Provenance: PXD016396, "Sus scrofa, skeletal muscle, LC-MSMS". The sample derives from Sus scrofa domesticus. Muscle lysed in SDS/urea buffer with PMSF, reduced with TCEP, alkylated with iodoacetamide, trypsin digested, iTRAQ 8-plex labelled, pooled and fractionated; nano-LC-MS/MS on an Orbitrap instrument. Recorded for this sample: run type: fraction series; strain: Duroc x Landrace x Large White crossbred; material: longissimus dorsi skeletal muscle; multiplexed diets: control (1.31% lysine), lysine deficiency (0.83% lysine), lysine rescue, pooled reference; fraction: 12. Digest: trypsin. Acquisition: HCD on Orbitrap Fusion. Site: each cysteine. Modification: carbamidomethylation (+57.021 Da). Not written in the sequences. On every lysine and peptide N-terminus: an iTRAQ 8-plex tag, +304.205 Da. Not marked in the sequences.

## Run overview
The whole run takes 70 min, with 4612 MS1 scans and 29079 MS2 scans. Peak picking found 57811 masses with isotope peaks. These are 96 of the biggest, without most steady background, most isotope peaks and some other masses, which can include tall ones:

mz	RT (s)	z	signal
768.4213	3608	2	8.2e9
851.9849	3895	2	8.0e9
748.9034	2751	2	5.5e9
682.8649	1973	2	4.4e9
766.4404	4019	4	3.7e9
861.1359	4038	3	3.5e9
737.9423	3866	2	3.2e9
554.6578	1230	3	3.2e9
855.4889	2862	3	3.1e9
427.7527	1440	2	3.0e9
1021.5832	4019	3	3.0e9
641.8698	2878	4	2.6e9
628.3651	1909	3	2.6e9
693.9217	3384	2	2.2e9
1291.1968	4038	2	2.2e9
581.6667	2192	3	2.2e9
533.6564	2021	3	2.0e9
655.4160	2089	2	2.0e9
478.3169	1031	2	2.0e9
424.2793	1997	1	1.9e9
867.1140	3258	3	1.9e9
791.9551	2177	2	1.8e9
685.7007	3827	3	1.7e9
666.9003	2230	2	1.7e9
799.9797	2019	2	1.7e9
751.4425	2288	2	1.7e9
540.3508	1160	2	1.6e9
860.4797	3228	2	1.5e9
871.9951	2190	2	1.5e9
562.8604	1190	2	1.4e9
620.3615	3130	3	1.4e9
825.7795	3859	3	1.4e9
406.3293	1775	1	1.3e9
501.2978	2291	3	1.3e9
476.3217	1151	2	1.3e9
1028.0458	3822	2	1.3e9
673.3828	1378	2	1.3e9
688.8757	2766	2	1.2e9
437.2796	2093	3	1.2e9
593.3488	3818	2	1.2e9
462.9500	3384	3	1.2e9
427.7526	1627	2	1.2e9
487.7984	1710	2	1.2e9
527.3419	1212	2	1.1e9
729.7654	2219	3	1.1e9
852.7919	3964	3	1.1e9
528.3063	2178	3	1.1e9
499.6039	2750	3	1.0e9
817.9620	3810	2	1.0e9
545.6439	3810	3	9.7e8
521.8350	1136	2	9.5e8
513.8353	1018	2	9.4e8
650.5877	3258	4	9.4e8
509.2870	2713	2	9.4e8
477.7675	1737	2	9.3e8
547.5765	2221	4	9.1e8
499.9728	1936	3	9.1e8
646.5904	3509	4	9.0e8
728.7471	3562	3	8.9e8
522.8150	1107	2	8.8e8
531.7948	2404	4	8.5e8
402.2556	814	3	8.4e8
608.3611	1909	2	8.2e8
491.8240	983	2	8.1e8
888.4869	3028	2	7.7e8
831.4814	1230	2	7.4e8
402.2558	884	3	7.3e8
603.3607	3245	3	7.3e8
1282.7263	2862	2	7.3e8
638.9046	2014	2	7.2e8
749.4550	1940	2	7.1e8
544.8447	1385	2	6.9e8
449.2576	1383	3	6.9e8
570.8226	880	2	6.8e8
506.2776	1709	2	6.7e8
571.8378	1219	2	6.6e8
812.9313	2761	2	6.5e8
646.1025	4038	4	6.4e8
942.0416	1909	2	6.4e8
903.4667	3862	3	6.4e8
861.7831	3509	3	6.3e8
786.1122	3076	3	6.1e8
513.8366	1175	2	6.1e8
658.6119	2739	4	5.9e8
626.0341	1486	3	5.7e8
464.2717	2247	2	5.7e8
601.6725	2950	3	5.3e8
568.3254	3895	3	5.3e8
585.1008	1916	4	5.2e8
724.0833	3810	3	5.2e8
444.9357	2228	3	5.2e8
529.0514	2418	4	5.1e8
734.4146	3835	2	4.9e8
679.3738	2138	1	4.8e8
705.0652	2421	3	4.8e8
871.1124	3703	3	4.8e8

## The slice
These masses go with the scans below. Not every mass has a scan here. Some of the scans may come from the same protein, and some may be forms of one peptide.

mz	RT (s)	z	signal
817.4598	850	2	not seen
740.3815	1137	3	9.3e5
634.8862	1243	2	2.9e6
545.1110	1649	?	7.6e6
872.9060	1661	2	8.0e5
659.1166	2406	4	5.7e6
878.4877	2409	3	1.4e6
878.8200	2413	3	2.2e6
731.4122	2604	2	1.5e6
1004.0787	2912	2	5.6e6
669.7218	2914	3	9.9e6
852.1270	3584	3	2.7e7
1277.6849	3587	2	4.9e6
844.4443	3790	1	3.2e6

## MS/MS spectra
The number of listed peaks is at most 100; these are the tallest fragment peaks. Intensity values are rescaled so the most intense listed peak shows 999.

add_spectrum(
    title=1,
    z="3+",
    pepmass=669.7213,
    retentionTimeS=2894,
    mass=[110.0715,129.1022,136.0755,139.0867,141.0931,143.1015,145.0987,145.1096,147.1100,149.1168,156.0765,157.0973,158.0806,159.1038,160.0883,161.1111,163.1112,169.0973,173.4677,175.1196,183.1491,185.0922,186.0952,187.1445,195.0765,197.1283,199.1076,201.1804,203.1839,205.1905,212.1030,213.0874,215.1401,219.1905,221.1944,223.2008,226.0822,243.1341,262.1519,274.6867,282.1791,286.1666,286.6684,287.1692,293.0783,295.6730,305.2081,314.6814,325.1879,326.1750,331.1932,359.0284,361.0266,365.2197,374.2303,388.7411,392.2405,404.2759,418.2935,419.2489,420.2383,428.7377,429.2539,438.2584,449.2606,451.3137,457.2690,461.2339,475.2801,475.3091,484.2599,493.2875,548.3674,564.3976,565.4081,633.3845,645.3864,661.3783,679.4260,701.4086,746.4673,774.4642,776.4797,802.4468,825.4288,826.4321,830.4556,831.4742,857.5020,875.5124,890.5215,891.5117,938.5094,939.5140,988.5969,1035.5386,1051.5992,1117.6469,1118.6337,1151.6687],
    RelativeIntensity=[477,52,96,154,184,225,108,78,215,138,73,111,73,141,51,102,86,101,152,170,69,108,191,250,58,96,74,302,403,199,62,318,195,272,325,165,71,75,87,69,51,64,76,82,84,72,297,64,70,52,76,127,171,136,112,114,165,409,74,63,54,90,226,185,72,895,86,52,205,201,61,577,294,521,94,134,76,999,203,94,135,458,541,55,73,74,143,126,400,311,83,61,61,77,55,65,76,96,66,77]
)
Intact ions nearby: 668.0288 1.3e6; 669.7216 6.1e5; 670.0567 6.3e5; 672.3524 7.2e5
Assignments:
  282.1791 int PAI
  388.7411 y4++
  392.2405 b1
  451.3137 y1
  475.2801 b2-H2O
  493.2875 b2
  564.3976 y2
  633.3845 a4
  661.3783 b4
  679.4260 y3
  746.4673 a5
  774.4642 b5
  776.4797 y4
  857.5020 b6-H2O
  875.5124 b6
  890.5215 y5
  988.5969 b7
  1117.6469 b8
Interpretation: STPAITLENPDIK
How sure: 0.99

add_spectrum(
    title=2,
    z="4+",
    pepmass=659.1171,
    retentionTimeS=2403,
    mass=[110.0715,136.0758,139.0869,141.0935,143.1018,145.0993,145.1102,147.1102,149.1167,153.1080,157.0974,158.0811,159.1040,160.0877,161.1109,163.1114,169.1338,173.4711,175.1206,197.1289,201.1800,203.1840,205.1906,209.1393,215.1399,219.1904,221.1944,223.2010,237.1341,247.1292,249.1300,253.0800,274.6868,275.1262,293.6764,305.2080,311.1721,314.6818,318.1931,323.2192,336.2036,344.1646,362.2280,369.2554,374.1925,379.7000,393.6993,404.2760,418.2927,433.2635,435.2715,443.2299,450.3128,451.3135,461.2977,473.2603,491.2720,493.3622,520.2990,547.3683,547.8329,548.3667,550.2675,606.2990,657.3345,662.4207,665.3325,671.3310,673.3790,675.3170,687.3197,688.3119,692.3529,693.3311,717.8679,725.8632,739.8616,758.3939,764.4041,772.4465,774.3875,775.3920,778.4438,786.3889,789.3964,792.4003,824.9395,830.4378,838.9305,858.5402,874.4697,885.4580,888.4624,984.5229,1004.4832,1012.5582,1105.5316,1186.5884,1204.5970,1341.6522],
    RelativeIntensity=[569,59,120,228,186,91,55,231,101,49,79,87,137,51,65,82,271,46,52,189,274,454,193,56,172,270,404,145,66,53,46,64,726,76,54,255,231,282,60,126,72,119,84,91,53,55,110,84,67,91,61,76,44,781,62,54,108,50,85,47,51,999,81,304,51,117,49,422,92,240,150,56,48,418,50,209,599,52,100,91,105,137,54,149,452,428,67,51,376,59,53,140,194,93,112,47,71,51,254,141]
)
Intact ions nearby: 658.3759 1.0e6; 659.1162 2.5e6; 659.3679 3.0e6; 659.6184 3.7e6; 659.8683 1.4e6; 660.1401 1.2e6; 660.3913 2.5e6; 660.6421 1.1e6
Assignments:
  110.0715 immonium H
  169.1338 int VP-CO
  197.1289 int VP
  209.1393 int VH-CO
  237.1341 int VH
  247.1292 int HH-CO
  274.6868 y2++
  275.1262 int HH
  311.1721 int PVN
  336.2036 int HVV
  362.2280 b1
  374.1925 int VHH
  435.2715 int HVVV
  451.3135 y1
  473.2603 b2-H2O
  491.2720 b2
  548.3667 y2
  606.2990 b3
  662.4207 y3
  671.3310 b10++
  675.3170 b4-H2O
  687.3197 int PDTVHH
  693.3311 b4
  739.8616 b11++
  764.4041 a5
  774.3875 b5-H2O
  789.3964 b12++
  792.4003 b5
  838.9305 b13++
  858.5402 y5
  888.4624 b14++
  1004.4832 b7
  1105.5316 b8
  1186.5884 b9-H2O
  1204.5970 b9
  1341.6522 b10
Interpretation: GEDSVPDTVHHVVVPVNPK
How sure: 0.99

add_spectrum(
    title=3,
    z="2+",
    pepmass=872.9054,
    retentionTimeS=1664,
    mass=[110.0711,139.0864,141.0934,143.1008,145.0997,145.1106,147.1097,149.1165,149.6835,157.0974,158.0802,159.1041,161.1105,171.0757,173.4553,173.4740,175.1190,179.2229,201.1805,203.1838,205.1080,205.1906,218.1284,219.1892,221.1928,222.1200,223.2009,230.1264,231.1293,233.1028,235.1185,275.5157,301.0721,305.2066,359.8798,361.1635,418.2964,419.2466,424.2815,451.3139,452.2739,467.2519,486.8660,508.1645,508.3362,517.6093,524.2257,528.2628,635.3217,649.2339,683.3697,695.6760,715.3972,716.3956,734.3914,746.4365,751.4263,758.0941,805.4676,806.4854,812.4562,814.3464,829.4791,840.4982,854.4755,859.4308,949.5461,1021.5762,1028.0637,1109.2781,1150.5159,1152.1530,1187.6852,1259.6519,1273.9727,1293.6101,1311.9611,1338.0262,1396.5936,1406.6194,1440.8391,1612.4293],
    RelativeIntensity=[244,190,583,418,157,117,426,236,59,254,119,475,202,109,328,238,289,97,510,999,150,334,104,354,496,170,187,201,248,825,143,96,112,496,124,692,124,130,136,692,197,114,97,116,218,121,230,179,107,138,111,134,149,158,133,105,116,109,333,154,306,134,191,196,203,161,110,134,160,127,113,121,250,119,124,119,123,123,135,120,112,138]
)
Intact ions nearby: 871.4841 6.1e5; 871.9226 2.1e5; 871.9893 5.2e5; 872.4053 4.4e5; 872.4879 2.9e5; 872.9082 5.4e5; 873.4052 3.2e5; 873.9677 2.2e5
Assignments: -
Interpretation: no reliable match

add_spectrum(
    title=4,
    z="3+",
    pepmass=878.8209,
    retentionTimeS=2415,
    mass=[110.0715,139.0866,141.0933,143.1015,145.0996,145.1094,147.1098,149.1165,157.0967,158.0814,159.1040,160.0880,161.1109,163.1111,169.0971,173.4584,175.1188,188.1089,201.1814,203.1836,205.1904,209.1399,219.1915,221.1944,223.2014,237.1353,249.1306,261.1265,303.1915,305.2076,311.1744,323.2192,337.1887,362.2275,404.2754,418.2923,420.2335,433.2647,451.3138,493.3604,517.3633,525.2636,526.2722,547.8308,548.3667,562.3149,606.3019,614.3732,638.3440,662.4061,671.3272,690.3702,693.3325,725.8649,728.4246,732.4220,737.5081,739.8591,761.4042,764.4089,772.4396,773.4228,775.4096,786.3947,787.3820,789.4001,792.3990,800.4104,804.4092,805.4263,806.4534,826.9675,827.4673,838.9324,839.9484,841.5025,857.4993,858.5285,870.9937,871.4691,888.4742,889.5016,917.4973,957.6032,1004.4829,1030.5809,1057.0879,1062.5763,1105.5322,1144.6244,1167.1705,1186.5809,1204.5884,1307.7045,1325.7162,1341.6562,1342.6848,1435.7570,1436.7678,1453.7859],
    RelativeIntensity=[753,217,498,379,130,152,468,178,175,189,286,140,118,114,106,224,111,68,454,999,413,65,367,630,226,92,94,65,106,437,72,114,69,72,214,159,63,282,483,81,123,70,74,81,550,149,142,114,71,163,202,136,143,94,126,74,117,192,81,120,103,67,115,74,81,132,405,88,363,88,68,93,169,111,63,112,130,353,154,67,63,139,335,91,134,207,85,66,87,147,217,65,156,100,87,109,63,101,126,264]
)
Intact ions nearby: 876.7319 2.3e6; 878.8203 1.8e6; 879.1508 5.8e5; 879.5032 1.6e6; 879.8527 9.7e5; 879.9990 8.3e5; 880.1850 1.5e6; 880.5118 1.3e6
Assignments:
  110.0715 immonium H
  362.2275 b1
  451.3138 y1
  548.3667 y2
  606.3019 b3
  662.4061 y3
  671.3272 b10++
  693.3325 b4
  739.8591 b11++
  764.4089 a5
  789.4001 b12++
  792.3990 b5
  838.9324 b13++
  841.5025 y5-NH3
  858.5285 y5
  888.4742 b14++
  957.6032 y6
  1004.4829 b7
  1105.5322 b8
  1186.5809 b9-H2O
  1204.5884 b9
  1341.6562 b10
Interpretation: GEDSVPDTVHHVVVPVNPK as its M+1 isotope
How sure: 0.99

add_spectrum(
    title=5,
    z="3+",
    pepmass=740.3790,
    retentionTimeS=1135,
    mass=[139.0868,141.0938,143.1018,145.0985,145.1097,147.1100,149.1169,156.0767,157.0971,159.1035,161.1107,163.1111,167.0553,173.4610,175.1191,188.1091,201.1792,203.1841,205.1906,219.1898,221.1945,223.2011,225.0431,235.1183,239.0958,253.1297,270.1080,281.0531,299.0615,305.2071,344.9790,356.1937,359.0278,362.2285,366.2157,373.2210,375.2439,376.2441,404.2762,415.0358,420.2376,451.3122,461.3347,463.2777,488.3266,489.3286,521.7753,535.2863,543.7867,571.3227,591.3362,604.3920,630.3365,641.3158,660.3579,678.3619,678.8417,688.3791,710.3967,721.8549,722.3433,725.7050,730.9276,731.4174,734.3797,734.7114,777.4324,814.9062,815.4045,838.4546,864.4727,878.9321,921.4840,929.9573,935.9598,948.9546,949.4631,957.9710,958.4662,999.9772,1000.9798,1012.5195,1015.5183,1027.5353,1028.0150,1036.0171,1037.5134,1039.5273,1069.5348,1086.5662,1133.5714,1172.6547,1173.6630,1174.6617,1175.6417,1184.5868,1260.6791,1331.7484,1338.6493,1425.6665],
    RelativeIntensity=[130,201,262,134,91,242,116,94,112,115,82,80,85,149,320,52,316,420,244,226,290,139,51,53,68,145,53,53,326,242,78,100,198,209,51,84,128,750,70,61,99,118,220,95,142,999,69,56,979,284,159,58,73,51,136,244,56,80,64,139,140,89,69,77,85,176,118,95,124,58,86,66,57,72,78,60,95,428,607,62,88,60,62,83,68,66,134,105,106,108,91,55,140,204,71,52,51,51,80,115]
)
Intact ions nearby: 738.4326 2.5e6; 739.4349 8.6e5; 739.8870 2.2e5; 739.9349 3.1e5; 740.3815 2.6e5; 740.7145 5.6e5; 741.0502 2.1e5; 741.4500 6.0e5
Assignments:
  175.1191 y1
  270.1080 int GPD
  356.1937 y3-NH3
  362.2285 b1
  373.2210 y3
  463.2777 b2
  543.7867 y10++
  571.3227 y5
  591.3362 b3
  641.3158 y12-NH3++
  660.3579 b4-H2O
  678.3619 b4
  710.3967 y6-NH3
  721.8549 y14++
  734.3797 precursor-H2O+++
  734.7114 precursor-NH3+++
  777.4324 b5
  814.9062 y16++
  815.4045 y16++ isotope
  838.4546 y7-NH3
  864.4727 b6
  878.9321 y17++
  921.4840 b7
  1012.5195 y9-NH3
  1069.5348 y10-NH3
  1086.5662 y10
  1133.5714 b9
  1184.5868 y11-NH3
  1338.6493 y13-NH3
  1425.6665 y14-NH3
Interpretation: GTQSVSGPDGSSQRPTPTR
How sure: 0.99

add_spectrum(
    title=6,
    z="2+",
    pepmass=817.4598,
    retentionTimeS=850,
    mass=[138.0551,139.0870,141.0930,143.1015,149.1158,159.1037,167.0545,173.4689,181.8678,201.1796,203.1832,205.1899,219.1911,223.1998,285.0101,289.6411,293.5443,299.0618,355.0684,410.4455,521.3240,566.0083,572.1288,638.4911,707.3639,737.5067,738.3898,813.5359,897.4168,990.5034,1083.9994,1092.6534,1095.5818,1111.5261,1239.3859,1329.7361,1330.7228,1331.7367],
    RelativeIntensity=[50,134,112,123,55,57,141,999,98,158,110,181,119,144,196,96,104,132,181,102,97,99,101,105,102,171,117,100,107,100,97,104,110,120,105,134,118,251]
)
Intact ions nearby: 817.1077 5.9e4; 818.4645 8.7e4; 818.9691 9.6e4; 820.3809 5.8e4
Assignments: -
Interpretation: no peptide assigned

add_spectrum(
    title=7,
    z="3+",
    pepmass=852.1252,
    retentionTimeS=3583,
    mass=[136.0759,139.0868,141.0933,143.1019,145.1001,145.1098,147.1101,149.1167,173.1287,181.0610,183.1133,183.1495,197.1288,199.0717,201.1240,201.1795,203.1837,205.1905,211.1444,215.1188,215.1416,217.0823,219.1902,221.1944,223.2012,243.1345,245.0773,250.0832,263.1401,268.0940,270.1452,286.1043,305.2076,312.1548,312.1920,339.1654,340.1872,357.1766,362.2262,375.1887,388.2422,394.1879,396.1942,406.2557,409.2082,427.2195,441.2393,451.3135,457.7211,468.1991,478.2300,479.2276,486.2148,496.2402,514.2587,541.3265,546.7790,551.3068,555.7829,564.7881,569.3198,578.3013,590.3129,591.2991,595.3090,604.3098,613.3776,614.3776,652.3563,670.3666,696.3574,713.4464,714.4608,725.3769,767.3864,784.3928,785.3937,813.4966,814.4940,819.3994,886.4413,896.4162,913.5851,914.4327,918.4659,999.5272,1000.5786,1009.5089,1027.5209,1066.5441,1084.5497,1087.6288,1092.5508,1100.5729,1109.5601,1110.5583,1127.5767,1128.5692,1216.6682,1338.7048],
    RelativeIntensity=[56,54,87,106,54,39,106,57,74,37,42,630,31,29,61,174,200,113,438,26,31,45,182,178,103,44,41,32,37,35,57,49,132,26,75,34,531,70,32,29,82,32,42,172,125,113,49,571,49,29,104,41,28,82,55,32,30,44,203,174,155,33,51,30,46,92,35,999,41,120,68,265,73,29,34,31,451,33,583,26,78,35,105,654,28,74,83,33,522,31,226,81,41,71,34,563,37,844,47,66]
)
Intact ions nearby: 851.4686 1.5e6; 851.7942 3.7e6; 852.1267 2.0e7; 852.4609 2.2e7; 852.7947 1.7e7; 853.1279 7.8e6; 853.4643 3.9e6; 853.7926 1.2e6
Assignments:
  136.0759 immonium Y
  173.1287 int VT-CO
  183.1133 int VT-H2O
  183.1495 int PI-CO
  199.0717 int TD-H2O
  201.1240 int VT
  211.1444 int PI
  217.0823 int TD
  243.1345 int EL
  245.0773 int DE
  312.1920 int LTP
  340.1872 int PIE
  406.2557 b1
  427.2195 int PIES
  451.3135 y1
  541.3265 a2
  551.3068 b2-H2O
  569.3198 b2
  614.3776 y2
  652.3563 b3-H2O
  670.3666 b3
  713.4464 y3
  767.3864 b4-H2O
  785.3937 b4
  814.4940 y4
  886.4413 a5
  896.4162 b5-H2O
  914.4327 b5
  999.5272 a6
  1000.5786 y6
  1009.5089 b6-H2O
  1027.5209 b6
  1066.5441 y16-NH3++
  1087.6288 y7
  1100.5729 a7
  1110.5583 b7-H2O
  1128.5692 b7
  1216.6682 y8
  1338.7048 b9
Interpretation: TYTDELTPIESSVTVYK
How sure: 0.99

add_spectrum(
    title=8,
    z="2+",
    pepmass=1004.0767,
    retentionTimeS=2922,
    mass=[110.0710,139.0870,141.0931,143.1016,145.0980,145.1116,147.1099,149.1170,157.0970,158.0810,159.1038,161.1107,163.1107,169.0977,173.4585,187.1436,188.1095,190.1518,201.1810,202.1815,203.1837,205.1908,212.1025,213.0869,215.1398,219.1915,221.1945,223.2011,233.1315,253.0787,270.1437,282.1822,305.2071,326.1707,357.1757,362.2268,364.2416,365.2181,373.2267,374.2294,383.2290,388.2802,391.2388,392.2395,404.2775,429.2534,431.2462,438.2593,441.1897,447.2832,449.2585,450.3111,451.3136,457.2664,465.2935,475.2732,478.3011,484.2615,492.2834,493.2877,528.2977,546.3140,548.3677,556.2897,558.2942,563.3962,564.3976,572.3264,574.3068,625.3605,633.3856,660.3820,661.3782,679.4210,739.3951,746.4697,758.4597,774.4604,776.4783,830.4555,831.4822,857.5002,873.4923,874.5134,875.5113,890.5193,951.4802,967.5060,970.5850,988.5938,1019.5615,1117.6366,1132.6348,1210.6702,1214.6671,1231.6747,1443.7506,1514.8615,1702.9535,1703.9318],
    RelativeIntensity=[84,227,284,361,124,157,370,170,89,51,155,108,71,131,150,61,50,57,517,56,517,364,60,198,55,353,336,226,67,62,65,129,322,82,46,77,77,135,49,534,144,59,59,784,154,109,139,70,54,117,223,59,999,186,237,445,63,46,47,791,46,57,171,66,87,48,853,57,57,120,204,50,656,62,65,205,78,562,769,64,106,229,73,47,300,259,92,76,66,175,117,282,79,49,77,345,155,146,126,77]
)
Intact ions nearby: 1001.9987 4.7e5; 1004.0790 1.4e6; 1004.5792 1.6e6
Same neutral mass as scan 1, in a different charge state and at about the same time. Shared peaks include scan 1's b6, b7, b8, y1, y2, y3, y4 and y5.
Assignments:
  169.0977 int PA
  212.1025 int NP
  213.0869 int PD
  270.1437 int TPA
  326.1707 int PDI
  357.1757 int LEN
  364.2416 a1
  383.2290 int TPAI
  392.2395 b1
  451.3136 y1
  465.2935 a2
  475.2732 b2-H2O
  493.2877 b2
  564.3976 y2
  572.3264 b3-H2O
  633.3856 a4
  661.3782 b4
  679.4210 y3
  746.4697 a5
  758.4597 y4-H2O
  774.4604 b5
  776.4783 y4
  857.5002 b6-H2O
  873.4923 y5-NH3
  875.5113 b6
  890.5193 y5
  970.5850 b7-H2O
  988.5938 b7
  1019.5615 y6
  1117.6366 b8
  1132.6348 y7
  1231.6747 b9
  1443.7506 b11
  1514.8615 y11
Interpretation: STPAITLENPDIK
How sure: 0.99

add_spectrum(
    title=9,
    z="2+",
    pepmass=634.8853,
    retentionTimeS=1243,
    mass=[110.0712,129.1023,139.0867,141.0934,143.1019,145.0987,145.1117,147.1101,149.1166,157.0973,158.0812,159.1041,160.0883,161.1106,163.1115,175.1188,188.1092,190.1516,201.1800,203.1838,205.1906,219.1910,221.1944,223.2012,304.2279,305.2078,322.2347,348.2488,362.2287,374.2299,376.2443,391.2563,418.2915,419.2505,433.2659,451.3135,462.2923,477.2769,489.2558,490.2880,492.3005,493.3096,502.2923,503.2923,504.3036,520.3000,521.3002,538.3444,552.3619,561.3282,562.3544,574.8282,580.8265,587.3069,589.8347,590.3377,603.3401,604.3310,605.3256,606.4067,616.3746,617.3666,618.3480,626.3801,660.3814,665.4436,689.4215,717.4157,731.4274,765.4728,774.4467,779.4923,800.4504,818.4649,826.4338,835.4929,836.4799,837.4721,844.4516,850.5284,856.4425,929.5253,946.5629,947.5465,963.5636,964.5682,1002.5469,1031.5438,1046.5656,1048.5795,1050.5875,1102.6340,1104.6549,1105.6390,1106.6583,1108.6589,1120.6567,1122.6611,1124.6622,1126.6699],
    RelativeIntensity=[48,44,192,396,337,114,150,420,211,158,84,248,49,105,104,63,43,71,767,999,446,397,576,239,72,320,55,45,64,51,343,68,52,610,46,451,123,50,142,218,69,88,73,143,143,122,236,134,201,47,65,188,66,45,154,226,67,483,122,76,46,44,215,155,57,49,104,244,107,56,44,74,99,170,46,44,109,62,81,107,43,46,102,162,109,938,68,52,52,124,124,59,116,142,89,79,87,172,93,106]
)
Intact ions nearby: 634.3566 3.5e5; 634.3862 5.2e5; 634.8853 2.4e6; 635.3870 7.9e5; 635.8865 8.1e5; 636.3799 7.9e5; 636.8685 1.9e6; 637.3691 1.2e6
Assignments:
  305.2078 intact tag
  362.2287 b1
  433.2659 b2
  451.3135 y1
  462.2923 a3
  490.2880 b3
  552.3619 y2
  587.3069 b4-NH3
  604.3310 b4
  626.3801 precursor-NH3++
  665.4436 y3
  689.4215 a5
  717.4157 b5
  779.4923 y4
  800.4504 b6-H2O
  818.4649 b6
Interpretation: GAGNLTK
How sure: 0.85
Alternative assignments: something else 0.15

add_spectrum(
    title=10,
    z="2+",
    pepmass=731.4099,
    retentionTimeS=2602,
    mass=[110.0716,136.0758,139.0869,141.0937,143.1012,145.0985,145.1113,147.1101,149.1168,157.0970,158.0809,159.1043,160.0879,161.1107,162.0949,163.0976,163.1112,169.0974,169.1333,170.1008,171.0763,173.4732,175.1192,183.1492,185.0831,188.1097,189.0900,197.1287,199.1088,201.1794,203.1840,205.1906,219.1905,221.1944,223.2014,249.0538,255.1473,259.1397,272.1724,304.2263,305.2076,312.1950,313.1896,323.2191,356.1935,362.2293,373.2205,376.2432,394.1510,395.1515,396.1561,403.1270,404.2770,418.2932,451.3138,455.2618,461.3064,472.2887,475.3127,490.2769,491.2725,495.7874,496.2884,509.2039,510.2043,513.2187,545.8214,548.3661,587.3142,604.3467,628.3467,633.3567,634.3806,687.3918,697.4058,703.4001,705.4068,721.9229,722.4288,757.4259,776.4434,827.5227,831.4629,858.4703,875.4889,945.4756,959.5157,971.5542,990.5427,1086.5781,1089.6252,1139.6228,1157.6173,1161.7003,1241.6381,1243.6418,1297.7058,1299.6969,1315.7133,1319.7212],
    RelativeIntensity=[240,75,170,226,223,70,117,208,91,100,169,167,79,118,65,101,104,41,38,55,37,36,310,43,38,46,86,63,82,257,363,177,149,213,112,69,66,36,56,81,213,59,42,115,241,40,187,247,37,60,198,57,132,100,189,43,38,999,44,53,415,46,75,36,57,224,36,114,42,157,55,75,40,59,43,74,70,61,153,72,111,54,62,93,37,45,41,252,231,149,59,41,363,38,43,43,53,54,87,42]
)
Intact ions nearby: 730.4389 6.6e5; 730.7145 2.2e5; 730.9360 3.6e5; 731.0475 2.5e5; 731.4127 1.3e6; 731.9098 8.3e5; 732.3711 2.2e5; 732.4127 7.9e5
Assignments:
  175.1192 y1
  259.1397 y2-NH3
  356.1935 y3-NH3
  373.2205 y3
  455.2618 y4-NH3
  472.2887 y4
  491.2725 b2
  587.3142 y5
  687.3918 b4-H2O
  705.4068 b4
  757.4259 y7
  776.4434 b5
  858.4703 y8
  971.5542 y9
  990.5427 b7
  1086.5781 y10
  1089.6252 b8
Interpretation: ADLTAVDVPTR
How sure: 0.99

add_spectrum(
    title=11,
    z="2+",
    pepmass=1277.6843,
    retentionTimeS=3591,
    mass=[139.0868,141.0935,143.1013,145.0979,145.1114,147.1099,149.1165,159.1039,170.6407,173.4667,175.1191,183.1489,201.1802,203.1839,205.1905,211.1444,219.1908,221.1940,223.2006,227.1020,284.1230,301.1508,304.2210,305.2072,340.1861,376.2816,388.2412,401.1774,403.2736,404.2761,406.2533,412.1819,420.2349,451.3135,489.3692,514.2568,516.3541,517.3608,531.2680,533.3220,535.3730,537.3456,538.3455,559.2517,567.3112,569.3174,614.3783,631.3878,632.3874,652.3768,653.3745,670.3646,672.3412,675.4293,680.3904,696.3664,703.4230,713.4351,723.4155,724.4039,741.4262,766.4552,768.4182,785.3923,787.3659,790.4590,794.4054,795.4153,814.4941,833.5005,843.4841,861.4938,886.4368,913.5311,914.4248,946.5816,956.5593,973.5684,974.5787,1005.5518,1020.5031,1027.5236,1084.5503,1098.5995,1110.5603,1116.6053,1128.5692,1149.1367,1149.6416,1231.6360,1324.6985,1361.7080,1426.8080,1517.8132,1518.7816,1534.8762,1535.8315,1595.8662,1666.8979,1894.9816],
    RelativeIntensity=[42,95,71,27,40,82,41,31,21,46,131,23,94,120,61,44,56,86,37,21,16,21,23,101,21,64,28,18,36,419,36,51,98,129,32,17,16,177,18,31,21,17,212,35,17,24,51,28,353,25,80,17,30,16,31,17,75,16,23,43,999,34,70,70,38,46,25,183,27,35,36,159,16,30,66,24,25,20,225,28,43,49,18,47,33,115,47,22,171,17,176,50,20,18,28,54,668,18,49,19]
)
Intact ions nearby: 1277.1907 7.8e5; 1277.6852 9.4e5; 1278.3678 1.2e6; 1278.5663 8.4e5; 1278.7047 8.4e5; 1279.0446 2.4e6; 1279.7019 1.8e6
Same neutral mass as scan 7, at another charge and at about the same time. Recurring here: that scan's b4, b5, b6, b7, y1, y2, y3 and y4.
Assignments:
  406.2533 b1
  451.3135 y1
  569.3174 b2
  614.3783 y2
  670.3646 b3
  713.4351 y3
  785.3923 b4
  814.4941 y4
  886.4368 a5
  914.4248 b5
  1027.5236 b6
  1110.5603 b7-H2O
  1128.5692 b7
  1426.8080 y10
Interpretation: TYTDELTPIESSVTVYK
How sure: 0.90

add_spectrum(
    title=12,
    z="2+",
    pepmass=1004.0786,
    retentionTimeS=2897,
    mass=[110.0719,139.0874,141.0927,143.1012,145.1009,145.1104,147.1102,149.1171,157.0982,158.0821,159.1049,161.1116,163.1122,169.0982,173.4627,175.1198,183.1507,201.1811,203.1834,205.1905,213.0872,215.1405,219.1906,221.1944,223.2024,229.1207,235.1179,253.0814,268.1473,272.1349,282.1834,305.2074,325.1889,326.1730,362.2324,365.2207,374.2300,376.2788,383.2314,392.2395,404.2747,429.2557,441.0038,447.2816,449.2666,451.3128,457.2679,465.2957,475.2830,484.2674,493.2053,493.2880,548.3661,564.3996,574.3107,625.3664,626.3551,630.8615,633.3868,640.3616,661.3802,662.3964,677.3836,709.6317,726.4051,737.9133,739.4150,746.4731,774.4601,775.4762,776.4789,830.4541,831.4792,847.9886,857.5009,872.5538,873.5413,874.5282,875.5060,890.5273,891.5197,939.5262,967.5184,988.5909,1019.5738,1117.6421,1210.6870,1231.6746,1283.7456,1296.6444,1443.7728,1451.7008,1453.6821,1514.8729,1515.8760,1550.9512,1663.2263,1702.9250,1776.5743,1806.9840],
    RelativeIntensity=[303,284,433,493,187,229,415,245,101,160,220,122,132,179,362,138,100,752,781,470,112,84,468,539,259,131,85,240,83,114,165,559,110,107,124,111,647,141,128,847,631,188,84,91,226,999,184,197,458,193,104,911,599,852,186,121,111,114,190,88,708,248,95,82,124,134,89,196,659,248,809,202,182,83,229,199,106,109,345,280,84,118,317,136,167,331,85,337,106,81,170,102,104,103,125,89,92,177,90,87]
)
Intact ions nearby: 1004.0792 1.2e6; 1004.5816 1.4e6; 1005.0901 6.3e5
The same neutral mass as scan 1, at another charge and at about the same time. Recurring here: that scan's b5, b6, b7, b8, y1, y2, y4 and y5.
Assignments:
  392.2395 b1
  451.3128 y1
  465.2957 a2
  475.2830 b2-H2O
  493.2880 b2
  564.3996 y2
  633.3868 a4
  661.3802 b4
  662.3964 y3-NH3
  746.4731 a5
  774.4601 b5
  776.4789 y4
  857.5009 b6-H2O
  875.5060 b6
  890.5273 y5
  988.5909 b7
  1019.5738 y6
  1117.6421 b8
  1231.6746 b9
  1443.7728 b11
  1514.8729 y11
  1515.8760 y11 isotope
Interpretation: STPAITLENPDIK
How sure: 0.99

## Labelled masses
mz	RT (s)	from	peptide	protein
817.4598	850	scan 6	unlabelled	-
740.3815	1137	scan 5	GTQSVSGPDGSSQRPTPTR	FILIP1
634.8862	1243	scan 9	GAGNLTK	FILIP1
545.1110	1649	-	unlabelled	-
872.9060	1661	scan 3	unlabelled	-
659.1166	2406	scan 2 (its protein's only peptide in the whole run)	GEDSVPDTVHHVVVPVNPK	DDX1 (rests on one peptide)
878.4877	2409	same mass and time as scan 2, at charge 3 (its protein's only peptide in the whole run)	GEDSVPDTVHHVVVPVNPK	DDX1 (rests on one peptide)
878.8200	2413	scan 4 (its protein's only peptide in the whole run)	GEDSVPDTVHHVVVPVNPK as its M+1 isotope	DDX1 (rests on one peptide)
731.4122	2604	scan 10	ADLTAVDVPTR	NADH dehydrogenase [ubiquinone] iron-sulfur protein 3, mitochondrial (A0A8D0PQH6)
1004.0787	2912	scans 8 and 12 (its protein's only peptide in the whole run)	STPAITLENPDIK	CYB5R3 (rests on one peptide)
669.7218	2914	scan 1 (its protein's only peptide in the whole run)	STPAITLENPDIK	CYB5R3 (rests on one peptide)
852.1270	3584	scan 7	TYTDELTPIESSVTVYK	NADH dehydrogenase [ubiquinone] iron-sulfur protein 3, mitochondrial (A0A8D0PQH6)
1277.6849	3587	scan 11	TYTDELTPIESSVTVYK	NADH dehydrogenase [ubiquinone] iron-sulfur protein 3, mitochondrial (A0A8D0PQH6)
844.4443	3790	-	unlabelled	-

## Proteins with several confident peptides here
- Scans 5 and 9: 2 peptides of Filamin A interacting protein 1 (FILIP1, A0A287A8F1). These scans cover residues 1140-1158 and 1176-1182 of its 1216 residues.
- Scans 7, 10 and 11: 2 peptides of NADH dehydrogenase [ubiquinone] iron-sulfur protein 3, mitochondrial (A0A8D0PQH6). These scans cover residues 119-129 and 152-168 of its 271 residues.